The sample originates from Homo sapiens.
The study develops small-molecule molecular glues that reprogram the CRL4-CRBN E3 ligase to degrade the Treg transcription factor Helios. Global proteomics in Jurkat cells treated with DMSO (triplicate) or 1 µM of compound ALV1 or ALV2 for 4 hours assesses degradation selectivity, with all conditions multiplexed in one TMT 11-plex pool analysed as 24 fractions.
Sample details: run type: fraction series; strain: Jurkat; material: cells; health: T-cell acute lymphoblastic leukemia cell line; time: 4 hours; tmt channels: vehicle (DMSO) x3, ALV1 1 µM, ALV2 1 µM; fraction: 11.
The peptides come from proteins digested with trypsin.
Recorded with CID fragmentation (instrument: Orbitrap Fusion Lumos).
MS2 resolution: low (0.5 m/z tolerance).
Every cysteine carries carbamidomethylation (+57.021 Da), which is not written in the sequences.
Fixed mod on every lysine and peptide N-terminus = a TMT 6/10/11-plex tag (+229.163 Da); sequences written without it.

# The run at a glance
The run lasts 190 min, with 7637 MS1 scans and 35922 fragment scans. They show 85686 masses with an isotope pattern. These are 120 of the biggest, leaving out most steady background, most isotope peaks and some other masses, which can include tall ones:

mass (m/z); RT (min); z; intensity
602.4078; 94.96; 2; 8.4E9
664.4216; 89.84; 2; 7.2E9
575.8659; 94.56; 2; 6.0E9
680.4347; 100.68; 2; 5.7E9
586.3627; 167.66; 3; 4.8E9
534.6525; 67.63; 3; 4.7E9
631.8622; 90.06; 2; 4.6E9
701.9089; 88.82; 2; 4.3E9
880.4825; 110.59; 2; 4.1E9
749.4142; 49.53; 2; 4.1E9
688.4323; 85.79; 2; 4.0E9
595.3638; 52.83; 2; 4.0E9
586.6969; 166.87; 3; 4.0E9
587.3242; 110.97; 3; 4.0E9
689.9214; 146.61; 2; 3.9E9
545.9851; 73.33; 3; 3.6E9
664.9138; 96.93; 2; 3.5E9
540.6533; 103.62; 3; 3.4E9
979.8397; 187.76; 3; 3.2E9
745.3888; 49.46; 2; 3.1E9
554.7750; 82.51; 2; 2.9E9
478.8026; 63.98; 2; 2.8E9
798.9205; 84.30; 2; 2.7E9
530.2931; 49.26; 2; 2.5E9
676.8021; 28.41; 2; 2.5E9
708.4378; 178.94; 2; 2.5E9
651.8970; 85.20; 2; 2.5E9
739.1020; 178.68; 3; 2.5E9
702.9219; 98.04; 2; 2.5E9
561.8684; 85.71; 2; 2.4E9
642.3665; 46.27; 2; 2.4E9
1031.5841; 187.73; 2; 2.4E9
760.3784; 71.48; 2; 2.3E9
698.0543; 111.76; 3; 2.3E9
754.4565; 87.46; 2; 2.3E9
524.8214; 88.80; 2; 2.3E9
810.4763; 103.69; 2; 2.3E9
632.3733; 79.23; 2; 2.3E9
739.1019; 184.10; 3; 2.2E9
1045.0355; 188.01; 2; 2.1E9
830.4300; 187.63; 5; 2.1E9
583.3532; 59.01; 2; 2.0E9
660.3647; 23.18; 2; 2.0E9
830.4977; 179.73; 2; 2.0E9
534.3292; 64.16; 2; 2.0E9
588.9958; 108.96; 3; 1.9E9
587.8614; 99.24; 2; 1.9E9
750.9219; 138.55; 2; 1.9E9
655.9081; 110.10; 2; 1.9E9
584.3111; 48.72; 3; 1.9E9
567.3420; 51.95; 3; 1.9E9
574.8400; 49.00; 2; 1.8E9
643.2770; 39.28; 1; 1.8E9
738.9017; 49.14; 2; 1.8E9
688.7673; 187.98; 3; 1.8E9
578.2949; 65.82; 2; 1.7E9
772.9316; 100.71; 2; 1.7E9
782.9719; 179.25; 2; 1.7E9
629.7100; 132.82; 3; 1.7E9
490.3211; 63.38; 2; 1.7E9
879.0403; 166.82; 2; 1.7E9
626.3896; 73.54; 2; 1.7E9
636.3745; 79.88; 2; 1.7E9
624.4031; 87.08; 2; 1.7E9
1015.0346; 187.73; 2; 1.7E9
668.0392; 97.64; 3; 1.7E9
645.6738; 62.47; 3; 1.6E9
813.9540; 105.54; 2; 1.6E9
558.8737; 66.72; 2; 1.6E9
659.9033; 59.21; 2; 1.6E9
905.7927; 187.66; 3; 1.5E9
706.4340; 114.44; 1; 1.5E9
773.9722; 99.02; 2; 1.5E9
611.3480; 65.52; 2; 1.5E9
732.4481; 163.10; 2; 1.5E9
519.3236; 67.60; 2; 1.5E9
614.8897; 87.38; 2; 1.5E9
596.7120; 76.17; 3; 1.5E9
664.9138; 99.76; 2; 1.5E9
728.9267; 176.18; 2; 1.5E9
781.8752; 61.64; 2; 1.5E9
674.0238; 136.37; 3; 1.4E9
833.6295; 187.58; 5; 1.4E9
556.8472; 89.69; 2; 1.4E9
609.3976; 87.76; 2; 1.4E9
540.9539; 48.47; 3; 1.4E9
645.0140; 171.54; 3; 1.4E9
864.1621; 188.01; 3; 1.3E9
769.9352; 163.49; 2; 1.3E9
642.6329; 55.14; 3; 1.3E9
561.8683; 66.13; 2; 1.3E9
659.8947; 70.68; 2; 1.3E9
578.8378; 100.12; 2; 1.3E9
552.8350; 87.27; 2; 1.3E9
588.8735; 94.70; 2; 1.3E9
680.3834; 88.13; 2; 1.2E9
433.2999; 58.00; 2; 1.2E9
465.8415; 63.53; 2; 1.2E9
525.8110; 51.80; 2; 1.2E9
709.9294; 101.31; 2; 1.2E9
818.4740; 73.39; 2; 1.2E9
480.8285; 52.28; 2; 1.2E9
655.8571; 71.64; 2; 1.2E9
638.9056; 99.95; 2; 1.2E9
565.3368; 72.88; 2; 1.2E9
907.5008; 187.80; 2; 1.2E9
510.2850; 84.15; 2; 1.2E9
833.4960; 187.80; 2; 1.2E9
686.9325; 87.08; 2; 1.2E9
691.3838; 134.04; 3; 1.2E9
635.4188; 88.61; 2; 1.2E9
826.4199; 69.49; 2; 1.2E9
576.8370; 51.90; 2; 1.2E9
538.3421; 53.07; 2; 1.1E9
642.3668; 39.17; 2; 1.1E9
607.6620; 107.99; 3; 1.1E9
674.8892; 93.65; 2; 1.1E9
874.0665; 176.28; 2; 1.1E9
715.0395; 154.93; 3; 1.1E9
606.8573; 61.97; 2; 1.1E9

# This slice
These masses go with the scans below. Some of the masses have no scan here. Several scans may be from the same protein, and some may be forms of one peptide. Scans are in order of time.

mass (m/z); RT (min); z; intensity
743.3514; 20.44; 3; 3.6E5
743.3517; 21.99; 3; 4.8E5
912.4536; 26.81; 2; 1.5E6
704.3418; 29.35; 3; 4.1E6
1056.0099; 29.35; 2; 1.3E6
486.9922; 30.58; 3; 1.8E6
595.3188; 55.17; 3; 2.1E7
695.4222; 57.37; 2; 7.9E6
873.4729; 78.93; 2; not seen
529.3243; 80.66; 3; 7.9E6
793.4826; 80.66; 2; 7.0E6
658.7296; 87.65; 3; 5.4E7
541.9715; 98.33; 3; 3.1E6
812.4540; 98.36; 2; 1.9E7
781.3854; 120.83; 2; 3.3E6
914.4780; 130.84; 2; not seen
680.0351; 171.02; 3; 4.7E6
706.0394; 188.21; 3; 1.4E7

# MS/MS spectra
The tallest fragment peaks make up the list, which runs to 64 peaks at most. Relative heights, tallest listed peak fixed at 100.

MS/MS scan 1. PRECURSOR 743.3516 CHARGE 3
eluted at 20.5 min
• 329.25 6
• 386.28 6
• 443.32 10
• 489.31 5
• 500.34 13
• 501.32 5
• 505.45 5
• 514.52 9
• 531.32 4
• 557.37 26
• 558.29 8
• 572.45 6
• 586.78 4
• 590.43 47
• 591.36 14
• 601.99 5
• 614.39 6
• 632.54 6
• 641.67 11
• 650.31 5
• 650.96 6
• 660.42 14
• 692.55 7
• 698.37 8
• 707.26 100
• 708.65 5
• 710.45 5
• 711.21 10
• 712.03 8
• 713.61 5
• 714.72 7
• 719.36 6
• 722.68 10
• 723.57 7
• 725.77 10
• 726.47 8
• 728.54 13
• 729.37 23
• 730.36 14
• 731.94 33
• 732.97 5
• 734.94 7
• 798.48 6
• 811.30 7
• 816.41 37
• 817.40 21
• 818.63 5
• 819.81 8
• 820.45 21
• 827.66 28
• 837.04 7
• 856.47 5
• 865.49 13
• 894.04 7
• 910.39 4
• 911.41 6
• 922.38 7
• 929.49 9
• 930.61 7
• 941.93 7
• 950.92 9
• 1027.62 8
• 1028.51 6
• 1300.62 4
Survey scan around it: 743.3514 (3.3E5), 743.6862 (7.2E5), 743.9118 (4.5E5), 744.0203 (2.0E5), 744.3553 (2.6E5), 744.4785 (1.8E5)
Putative IDs:
  DGSTPGPGEGSQLSN[+0.9840]GGGGGPGR | likely, 80%
  something else | unlikely, 20%
Source protein: Double-stranded RNA-specific editase 1 (ADARB1, P78563), if the peptide is right
Annotation:
ion	m/z
y3	329.25
y4	386.28
y5	443.32
y6	500.34
y7	557.37
y8	614.39
y9	729.37
y10	816.41
y11	929.49
b3	489.31
b4	590.43
b9 2+	514.52
b13 2+	707.26
b20 2+	950.92
y10-H2O	798.48
b4-H2O	572.45
b6-H2O	726.47
b12-H2O 2+	641.67
b16-H2O 2+	827.66
b9 or b22 2+	1027.62
y6 13C	501.32
y7 13C	558.29
b4 13C	591.36
y9 13C	730.36
y10 13C	817.40
y11 13C	930.61

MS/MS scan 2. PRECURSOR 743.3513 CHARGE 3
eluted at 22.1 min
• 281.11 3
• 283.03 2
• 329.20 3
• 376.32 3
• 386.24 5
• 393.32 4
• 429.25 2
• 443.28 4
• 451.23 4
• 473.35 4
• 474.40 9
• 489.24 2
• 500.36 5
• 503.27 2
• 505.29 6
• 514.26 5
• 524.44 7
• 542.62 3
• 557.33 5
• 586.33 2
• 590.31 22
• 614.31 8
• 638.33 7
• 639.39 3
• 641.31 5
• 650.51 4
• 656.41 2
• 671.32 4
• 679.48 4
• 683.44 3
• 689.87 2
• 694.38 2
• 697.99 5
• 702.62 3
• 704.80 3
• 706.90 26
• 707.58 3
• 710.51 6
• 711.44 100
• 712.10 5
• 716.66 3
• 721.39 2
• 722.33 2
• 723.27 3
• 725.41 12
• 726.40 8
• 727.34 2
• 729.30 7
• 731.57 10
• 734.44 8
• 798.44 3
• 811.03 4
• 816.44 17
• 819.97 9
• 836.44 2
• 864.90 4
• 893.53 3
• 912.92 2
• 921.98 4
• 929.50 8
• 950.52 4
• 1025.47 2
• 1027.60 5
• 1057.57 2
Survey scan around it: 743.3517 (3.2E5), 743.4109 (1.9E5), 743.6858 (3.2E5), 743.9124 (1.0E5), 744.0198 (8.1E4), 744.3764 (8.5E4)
Putative IDs:
  DGSTPGPGEGSQLSN[+0.9840]GGGGGPGR | confident, 98%
Source protein: Double-stranded RNA-specific editase 1 (ADARB1, P78563)
Annotation:
ion	m/z
y3	329.20
y4	386.24
y5	443.28
y6	500.36
y7	557.33
y8	614.31
y9	729.30
y10	816.44
y11	929.50
y12	1057.57
y16 2+	694.38
y19 2+	819.97
b3	489.24
b4	590.31
b11 2+	586.33
b13 2+	706.90
b16 2+	836.44
b17 2+	864.90
b19 2+	921.98
y9-H2O	711.44

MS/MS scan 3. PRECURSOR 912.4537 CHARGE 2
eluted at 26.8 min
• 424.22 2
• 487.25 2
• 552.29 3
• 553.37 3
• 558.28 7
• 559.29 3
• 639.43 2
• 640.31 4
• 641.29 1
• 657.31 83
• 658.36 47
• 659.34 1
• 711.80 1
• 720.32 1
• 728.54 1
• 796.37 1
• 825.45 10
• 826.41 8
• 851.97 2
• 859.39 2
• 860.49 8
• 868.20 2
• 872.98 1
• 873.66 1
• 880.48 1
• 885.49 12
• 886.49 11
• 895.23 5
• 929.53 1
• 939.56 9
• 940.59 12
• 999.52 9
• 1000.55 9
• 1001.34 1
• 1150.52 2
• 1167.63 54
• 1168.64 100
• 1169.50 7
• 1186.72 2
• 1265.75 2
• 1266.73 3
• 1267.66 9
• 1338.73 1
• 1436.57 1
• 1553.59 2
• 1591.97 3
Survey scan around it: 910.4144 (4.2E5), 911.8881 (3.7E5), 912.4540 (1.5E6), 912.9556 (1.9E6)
Putative IDs:
  AGEAPTENPAPPTQQS | probable, 90%
Source protein: Y-box-binding protein 3 (YBX3, P16989)
Annotation:
ion	m/z
y6	657.31
y8	825.45
y9	939.56
y12	1266.73
b3	487.25
b4	558.28
b7	885.49
b8	999.52
b10	1167.63
y6-H2O	639.43
y6-NH3	640.31
b4 13C	559.29
y6-NH3 13C	641.29
y6 13C	658.36

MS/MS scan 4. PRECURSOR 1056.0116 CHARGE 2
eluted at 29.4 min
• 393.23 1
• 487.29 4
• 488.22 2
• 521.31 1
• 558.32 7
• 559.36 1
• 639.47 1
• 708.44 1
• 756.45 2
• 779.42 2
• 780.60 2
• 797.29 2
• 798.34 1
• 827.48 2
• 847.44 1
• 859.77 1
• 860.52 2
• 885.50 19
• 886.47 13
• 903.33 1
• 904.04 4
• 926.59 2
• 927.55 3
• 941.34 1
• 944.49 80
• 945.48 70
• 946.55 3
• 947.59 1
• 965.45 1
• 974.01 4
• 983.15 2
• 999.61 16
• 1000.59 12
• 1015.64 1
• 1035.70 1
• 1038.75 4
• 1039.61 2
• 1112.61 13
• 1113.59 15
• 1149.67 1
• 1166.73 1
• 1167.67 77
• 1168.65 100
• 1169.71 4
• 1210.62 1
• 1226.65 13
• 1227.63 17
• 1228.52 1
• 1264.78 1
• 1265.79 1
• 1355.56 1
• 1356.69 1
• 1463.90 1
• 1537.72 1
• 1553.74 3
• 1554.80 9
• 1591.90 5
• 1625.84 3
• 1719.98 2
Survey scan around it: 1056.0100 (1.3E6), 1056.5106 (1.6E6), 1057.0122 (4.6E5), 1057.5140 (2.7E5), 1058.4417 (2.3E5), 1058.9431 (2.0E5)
Compared with scan 3, the neutral mass is about 287.12 Da heavier. The peaks in common include scan 3's b3, b4, b7, b8 and b10. Shifted by that mass: scan 3's y6 to 944.49 (y9 here), y8 to 1112.61 (y11 here), y9 to 1226.65 (y12 here), y12 to 1553.74 (y15 here).
Putative IDs:
  AGEAPTENPAPPTQQSSAE | confident, 99%
Source protein: Y-box-binding protein 3 (YBX3, P16989)
Annotation:
ion	m/z
y4	393.23
y5	521.31
y8	847.44
y9	944.49
y11	1112.61
y12	1226.65
y15	1553.74
b3	487.29
b4	558.32
b6	756.45
b7	885.50
b8	999.61
b10	1167.67
y9-H2O	926.59
y9-NH3	927.55
b3 13C	488.22
b4 13C	559.36
b7 13C	886.47
b8 13C	1000.59

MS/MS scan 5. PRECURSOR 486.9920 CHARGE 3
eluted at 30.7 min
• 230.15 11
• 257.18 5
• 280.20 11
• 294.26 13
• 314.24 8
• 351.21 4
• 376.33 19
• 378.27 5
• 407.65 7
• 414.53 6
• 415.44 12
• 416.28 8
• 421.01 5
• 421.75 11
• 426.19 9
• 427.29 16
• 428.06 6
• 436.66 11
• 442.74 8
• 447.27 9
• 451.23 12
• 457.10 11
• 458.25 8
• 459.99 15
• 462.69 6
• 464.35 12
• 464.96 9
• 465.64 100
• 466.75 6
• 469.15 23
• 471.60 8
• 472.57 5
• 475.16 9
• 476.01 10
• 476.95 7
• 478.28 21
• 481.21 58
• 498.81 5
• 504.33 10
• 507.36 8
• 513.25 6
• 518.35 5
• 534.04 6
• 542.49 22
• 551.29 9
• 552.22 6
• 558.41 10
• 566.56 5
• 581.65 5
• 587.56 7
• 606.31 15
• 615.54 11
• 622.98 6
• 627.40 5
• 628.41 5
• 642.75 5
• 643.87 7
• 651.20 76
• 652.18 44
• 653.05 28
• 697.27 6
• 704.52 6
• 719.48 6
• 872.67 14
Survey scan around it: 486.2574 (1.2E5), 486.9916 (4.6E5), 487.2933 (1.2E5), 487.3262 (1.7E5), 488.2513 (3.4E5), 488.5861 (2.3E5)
Putative IDs:
  KPASIQK | possible, 60%
  something else | possible, 40%
Source protein: Exonuclease 1 (EXO1, Q9UQ84), if the peptide is right
Annotation:
ion	m/z
y1	376.33
y2	504.33
y4	704.52
y6	872.67
y6 2+	436.66
b1	587.56
b1 2+	294.26
b4 2+	421.75
b5 2+	478.28
b6 2+	542.49
precursor-H2O 3+	481.21

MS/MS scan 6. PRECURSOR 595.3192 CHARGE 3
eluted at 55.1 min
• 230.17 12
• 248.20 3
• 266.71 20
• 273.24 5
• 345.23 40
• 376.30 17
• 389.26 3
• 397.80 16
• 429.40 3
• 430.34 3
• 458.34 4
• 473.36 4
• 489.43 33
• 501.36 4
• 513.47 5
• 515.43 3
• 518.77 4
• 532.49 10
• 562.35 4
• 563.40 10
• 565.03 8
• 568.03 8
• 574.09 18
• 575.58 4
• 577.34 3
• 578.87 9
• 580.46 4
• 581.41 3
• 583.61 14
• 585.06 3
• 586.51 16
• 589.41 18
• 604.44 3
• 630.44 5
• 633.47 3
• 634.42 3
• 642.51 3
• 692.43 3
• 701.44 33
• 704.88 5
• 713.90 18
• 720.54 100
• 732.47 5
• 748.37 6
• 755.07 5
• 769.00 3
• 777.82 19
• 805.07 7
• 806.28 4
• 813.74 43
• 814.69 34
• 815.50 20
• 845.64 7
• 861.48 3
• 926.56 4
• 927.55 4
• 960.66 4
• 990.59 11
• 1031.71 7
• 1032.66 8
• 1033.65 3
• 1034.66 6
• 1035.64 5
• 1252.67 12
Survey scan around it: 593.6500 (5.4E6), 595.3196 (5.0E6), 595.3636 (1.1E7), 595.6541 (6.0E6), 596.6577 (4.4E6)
Putative IDs:
  N[+0.9840]GVCSLEFDRK | confident, 98%
Source protein: Dynein axonemal assembly factor 10 (DNAAF10, Q96MX6)
Annotation:
ion	m/z
y1	376.30
y2	532.49
y2 2+	266.71
y4 2+	397.80
y7 2+	562.35
y8 2+	642.51
y10 2+	720.54
b1	345.23
b3	501.36
b5	748.37
b6	861.48
b7	990.59
b9	1252.67
b10 2+	704.88
y2-NH3	515.43
y3-NH3	630.44
a3	473.36
precursor-H2O 3+	589.41

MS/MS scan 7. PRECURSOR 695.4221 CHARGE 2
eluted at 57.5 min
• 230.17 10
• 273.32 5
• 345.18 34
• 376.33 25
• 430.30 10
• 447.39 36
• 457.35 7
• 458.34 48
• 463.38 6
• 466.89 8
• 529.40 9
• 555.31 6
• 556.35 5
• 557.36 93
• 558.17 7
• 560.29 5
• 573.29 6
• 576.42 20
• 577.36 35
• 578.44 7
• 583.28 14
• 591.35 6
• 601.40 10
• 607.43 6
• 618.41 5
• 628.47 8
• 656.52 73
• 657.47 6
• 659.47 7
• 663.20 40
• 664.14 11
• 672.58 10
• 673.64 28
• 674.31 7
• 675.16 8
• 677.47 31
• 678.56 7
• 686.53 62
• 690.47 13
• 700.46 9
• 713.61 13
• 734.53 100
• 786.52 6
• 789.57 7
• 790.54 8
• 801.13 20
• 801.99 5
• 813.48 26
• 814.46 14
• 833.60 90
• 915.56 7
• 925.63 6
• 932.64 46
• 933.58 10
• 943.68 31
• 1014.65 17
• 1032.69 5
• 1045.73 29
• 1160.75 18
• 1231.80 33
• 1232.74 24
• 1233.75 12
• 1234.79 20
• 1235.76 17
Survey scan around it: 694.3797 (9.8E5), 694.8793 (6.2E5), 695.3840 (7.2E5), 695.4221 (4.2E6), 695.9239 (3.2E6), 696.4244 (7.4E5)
Putative IDs:
  DLVVGTEAK | confident, 99%
Source protein: Sterol regulatory element-binding protein 1 (SREBF1, P36956)
Annotation:
ion	m/z
y1	376.33
y2	447.39
y3	576.42
y4	677.47
y5	734.53
y6	833.60
y7	932.64
y7 2+	466.89
y8	1045.73
b1	345.18
b2	458.34
b3	557.36
b4	656.52
b5	713.61
b7	943.68
b8	1014.65
y4-H2O	659.47
b7-H2O	925.63
a3	529.40
a4	628.47
a6	786.52
a2 or y2-NH3	430.30
precursor-H2O 2+	686.53
b3 13C	558.17
b4 13C	657.47
y4 13C	678.56
y7 13C	933.58

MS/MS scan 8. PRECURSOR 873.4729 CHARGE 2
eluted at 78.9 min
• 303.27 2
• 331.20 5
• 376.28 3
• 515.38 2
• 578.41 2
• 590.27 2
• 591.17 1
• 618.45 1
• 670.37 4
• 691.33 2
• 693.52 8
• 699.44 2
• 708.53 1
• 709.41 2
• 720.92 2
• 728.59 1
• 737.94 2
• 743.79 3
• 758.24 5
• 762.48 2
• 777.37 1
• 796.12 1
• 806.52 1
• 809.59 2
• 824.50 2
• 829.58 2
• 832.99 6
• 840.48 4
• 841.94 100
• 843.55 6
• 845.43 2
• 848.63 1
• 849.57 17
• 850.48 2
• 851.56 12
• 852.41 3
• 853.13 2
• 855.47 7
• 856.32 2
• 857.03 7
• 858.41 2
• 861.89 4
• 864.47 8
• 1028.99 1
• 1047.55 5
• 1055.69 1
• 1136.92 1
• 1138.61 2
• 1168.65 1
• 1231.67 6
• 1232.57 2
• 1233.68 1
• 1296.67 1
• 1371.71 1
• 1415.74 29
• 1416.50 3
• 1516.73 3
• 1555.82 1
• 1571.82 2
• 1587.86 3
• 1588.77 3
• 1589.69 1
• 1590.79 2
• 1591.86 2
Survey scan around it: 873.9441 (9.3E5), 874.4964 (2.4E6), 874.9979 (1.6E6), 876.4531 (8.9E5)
Putative IDs:
  TPSPSPSTALQQFR | confident, 99%
Source protein: Exonuclease 1 (EXO1, Q9UQ84)
Annotation:
ion	m/z
y5	691.33
y6	762.48
y9	1047.55
y11	1231.67
y13	1415.74
b1	331.20
a7	855.47
precursor-H2O 2+	864.47
y11 13C	1232.57

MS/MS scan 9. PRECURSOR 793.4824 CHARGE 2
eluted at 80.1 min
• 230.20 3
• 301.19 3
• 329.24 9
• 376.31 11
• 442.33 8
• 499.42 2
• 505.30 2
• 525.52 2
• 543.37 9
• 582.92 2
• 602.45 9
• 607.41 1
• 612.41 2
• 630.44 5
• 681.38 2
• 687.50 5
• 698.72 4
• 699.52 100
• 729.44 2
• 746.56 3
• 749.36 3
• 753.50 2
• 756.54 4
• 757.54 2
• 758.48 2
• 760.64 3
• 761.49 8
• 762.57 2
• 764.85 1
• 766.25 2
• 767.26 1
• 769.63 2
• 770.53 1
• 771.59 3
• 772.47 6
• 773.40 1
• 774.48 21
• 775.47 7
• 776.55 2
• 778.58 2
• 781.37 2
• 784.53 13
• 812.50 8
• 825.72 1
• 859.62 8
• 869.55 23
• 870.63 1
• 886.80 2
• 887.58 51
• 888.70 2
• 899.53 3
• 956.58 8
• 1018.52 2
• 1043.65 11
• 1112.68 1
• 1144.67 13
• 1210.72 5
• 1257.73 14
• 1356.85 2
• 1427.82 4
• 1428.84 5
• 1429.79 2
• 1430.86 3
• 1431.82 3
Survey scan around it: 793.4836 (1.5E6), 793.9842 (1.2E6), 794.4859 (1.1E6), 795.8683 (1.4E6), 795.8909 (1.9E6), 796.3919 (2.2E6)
Putative IDs:
  VLTSGSLPPEK | confident, 99%
Source protein: Cleavage stimulation factor subunit 3 (CSTF3, Q12996)
Annotation:
ion	m/z
y1	376.31
y2	505.30
y4	699.52
y5	812.50
y6	899.53
y7	956.58
y8	1043.65
y9	1144.67
y10	1257.73
b1	329.24
b2	442.33
b3	543.37
b4	630.44
b5	687.50
b6	774.48
b7	887.58
b10	1210.72
b4-H2O	612.41
b6-H2O	756.54
b7-H2O	869.55
a1	301.19
a6	746.56
a7	859.62
y3 or a4	602.45
precursor-H2O 2+	784.53
b6-H2O 13C	757.54
b6 13C	775.47
b7-H2O 13C	870.63
b7 13C	888.70

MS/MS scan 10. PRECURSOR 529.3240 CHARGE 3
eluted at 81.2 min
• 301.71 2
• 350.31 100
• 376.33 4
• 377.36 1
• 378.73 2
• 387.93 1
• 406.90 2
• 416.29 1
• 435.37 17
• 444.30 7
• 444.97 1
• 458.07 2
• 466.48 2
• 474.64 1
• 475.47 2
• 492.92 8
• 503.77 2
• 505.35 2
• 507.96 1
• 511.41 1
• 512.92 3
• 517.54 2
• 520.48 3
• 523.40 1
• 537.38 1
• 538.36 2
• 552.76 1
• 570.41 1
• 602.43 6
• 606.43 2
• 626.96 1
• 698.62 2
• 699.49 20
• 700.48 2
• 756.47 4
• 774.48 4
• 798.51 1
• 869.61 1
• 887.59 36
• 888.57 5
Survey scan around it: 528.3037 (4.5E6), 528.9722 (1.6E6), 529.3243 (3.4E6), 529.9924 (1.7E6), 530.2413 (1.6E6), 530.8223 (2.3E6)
Same neutral mass as scan 9, at another charge. Recurring here: scan 9's b6, b7, y1, y2 and y4.
Putative IDs:
  VLTSGSLPPEK | confident, 99%
Source protein: Cleavage stimulation factor subunit 3 (CSTF3, Q12996)
Annotation:
ion	m/z
y1	376.33
y2	505.35
y3	602.43
y3 2+	301.71
y4	699.49
y4 2+	350.31
b6	774.48
b7	887.59
b7 2+	444.30
b8 2+	492.92
b6-H2O	756.47
b6-H2O 2+	378.73
b7-H2O 2+	435.37
y1 13C	377.36
y4 13C	700.48
b7 13C	888.57

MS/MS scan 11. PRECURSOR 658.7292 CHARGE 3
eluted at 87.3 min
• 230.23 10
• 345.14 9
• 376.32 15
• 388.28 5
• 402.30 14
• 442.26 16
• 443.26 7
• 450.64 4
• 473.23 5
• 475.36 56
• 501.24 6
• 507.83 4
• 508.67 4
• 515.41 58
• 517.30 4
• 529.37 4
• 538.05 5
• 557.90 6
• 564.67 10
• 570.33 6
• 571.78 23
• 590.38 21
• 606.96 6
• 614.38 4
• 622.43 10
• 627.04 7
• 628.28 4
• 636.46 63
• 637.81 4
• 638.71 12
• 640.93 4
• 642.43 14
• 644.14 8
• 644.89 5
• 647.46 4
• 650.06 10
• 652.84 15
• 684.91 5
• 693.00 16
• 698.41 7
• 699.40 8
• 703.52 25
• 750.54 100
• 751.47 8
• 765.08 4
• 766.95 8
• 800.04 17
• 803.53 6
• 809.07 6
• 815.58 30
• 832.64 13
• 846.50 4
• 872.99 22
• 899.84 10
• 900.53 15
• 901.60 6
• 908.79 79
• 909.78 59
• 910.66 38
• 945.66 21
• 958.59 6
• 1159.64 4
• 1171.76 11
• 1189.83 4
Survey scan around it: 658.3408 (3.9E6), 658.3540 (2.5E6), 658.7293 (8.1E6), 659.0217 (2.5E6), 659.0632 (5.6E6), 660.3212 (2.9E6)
Putative IDs:
  DTKPELEIDVK | confident, 99%
Source protein: Nibrin (NBN, O60934)
Annotation:
ion	m/z
y1	376.32
y2	475.36
y3	590.38
y4	703.52
y5	832.64
y6	945.66
y8	1171.76
y9 2+	765.08
y10 2+	815.58
b1	345.14
b3	803.53
b3 2+	402.30
b4	900.53
b5 2+	515.41
b6 2+	571.78
b7 2+	636.46
b8 2+	693.00
b9 2+	750.54
b10 2+	800.04
precursor-H2O 3+	652.84
b4 13C	901.60

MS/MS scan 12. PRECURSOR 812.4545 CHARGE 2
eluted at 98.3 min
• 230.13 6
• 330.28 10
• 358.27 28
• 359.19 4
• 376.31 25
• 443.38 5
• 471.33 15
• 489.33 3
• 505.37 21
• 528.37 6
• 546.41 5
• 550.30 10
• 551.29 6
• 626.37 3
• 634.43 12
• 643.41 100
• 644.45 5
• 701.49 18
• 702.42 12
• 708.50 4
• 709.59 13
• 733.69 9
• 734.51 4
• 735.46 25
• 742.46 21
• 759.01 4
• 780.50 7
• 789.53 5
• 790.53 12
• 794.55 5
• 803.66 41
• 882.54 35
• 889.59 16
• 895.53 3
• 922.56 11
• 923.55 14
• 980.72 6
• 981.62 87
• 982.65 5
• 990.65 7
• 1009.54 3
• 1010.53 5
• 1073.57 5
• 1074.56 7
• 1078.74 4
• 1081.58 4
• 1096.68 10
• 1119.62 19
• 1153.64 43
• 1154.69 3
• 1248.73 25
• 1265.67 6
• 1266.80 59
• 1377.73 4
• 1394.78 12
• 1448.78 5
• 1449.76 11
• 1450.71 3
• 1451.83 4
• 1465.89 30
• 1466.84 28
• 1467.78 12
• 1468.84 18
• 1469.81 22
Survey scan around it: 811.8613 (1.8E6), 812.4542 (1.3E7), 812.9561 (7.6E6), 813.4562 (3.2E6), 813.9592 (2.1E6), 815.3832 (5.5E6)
Putative IDs:
  QLGDVFTEEK | confident, 99%
Source protein: Exonuclease 1 (EXO1, Q9UQ84)
Annotation:
ion	m/z
y1	376.31
y2	505.37
y3	634.43
y4	735.46
y5	882.54
y6	981.62
y7	1096.68
y8	1153.64
y9	1266.80
b1	358.27
b2	471.33
b3	528.37
b4	643.41
b5	742.46
b6	889.59
b7	990.65
b8	1119.62
b9	1248.73
y7-H2O	1078.74
b4-NH3	626.37
a1	330.28
a2	443.38
precursor-H2O 2+	803.66
b1 13C	359.19
b4 13C	644.45
y6 13C	982.65
y8 13C	1154.69

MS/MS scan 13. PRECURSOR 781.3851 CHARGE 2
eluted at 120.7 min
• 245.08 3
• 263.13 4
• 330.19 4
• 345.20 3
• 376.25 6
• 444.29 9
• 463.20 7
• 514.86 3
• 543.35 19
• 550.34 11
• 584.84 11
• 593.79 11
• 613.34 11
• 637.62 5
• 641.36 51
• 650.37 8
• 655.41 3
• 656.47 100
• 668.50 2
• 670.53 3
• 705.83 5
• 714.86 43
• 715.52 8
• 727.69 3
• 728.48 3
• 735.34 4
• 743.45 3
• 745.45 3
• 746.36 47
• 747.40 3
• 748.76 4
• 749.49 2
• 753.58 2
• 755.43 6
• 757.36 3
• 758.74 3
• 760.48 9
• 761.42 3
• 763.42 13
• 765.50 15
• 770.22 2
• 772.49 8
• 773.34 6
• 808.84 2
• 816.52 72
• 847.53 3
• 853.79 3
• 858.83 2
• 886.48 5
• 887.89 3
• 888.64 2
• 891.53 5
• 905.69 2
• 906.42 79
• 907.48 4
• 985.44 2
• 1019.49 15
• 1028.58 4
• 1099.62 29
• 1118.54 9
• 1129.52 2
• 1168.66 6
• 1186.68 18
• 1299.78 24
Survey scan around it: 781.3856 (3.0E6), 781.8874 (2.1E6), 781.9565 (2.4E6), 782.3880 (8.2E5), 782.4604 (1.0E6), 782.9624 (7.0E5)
Putative IDs:
  DVVICPDASLED | confident, 99%
Source protein: Parkinson disease protein 7 (PARK7, Q99497)
Annotation:
ion	m/z
y2	263.13
y3	376.25
y4	463.20
y7	746.36
y8	906.42
y9	1019.49
y10	1118.54
b1	345.20
b2	444.29
b3	543.35
b4	656.47
b5	816.52
b7	1028.58
b8	1099.62
b9	1186.68
b10	1299.78
y2-H2O	245.08
b9-H2O	1168.66
precursor-H2O 2+	772.49
y7 13C	747.40
y8 13C	907.48

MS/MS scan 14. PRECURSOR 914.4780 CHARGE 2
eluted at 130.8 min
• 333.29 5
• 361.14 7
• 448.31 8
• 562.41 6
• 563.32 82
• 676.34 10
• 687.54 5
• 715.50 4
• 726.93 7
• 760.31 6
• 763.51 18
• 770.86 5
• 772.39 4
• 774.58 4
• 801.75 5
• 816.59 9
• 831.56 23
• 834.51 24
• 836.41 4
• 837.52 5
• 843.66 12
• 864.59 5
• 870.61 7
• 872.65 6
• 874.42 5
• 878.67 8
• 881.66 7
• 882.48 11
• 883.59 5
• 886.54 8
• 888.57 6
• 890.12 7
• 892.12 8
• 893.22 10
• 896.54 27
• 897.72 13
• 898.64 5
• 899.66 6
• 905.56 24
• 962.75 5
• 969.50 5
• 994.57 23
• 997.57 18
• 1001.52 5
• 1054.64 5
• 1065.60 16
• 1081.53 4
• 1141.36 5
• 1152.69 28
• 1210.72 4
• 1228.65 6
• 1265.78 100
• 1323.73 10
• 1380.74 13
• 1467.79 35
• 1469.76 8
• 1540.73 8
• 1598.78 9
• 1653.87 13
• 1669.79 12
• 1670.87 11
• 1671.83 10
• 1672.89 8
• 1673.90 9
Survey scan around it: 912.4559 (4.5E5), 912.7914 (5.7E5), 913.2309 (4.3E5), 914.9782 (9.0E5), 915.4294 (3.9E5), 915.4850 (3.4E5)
Putative IDs:
  MSDLSAYGSSIQALR | confident, 99%
Source protein: Spectrin alpha chain, non-erythrocytic 1 (SPTAN1, Q13813)
Annotation:
ion	m/z
y6	687.54
y7	774.58
y8	831.56
y9	994.57
y10	1065.60
y11	1152.69
y12	1265.78
y13	1380.74
y14	1467.79
b1	361.14
b2	448.31
b3	563.32
b4	676.34
b5	763.51
b6	834.51
b7	997.57
b8	1054.64
b10	1228.65
b12	1469.76
b13	1540.73
b14	1653.87
b6-H2O	816.59
b10-H2O	1210.72
b11-H2O	1323.73
a1	333.29
a7	969.50
precursor-H2O 2+	905.56

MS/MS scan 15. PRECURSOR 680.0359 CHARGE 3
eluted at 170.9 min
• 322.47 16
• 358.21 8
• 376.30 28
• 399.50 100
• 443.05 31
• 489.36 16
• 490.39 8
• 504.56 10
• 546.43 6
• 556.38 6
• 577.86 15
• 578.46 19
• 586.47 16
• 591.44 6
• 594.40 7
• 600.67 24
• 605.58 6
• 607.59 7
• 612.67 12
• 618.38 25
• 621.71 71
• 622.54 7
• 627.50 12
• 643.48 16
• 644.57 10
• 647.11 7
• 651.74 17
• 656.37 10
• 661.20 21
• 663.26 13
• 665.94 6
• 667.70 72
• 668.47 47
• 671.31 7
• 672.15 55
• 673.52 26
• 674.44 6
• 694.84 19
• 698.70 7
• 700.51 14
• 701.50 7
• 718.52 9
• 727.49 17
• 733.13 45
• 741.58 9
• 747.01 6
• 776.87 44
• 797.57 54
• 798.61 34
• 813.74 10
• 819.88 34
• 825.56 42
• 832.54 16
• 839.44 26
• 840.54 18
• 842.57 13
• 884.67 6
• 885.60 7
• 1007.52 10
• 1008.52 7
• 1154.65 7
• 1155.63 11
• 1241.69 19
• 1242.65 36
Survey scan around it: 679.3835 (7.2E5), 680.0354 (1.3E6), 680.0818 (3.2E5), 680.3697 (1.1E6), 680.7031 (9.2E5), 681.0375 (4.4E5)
Putative IDs:
  MYPSMPAFSPGPGIK | confident, 99%
Source protein: Sterol regulatory element-binding protein 1 (SREBF1, P36956)
Annotation:
ion	m/z
y1	376.30
y2	489.36
y3	546.43
y4	643.48
y4 2+	322.47
y5	700.51
y6	797.57
y6 2+	399.50
y7	884.67
y7 2+	443.05
y10 2+	600.67
y11 2+	665.94
b5	839.44
b7	1007.52
b7 2+	504.56
b8	1154.65
b8 2+	577.86
b9	1241.69
b9 2+	621.71
b12 2+	747.01
y10-H2O 2+	591.44
y5 13C	701.50
y6 13C	798.61
b5 13C	840.54
b7 13C	1008.52

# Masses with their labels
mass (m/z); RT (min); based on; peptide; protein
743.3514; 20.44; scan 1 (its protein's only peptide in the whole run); DGSTPGPGEGSQLSN[+0.9840]GGGGGPGR (uncertain); ADARB1, if the peptide is right (rests on one peptide)
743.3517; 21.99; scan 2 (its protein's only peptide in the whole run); DGSTPGPGEGSQLSN[+0.9840]GGGGGPGR; ADARB1 (rests on one peptide)
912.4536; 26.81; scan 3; AGEAPTENPAPPTQQS; YBX3
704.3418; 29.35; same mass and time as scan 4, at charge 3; AGEAPTENPAPPTQQSSAE; YBX3
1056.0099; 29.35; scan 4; AGEAPTENPAPPTQQSSAE; YBX3
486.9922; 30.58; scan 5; KPASIQK (uncertain); EXO1, if the peptide is right
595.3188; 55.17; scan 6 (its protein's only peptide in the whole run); N[+0.9840]GVCSLEFDRK; DNAAF10 (rests on one peptide)
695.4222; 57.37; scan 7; DLVVGTEAK; SREBF1
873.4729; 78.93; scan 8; TPSPSPSTALQQFR; EXO1
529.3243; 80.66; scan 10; VLTSGSLPPEK; CSTF3
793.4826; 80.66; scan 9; VLTSGSLPPEK; CSTF3
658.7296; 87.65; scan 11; DTKPELEIDVK; NBN
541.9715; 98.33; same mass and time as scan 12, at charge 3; QLGDVFTEEK; EXO1
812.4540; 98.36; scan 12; QLGDVFTEEK; EXO1
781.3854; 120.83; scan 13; DVVICPDASLED; PARK7
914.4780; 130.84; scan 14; MSDLSAYGSSIQALR; SPTAN1
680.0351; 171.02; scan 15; MYPSMPAFSPGPGIK; SREBF1
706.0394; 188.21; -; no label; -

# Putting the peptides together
- Scans 3 and 4: 2 peptides of Y-box-binding protein 3 (YBX3, P16989). These scans cover residues 354-372 of its 372 residues.
- Scans 7 and 15: 2 peptides of Sterol regulatory element-binding protein 1 (SREBF1, P36956). These scans cover residues 109-123 and 348-356 of its 1147 residues.
- Scans 8 and 12: 2 peptides of Exonuclease 1 (EXO1, Q9UQ84). These scans cover residues 205-214 and 621-634 of its 846 residues. Scan 5 may belong here too.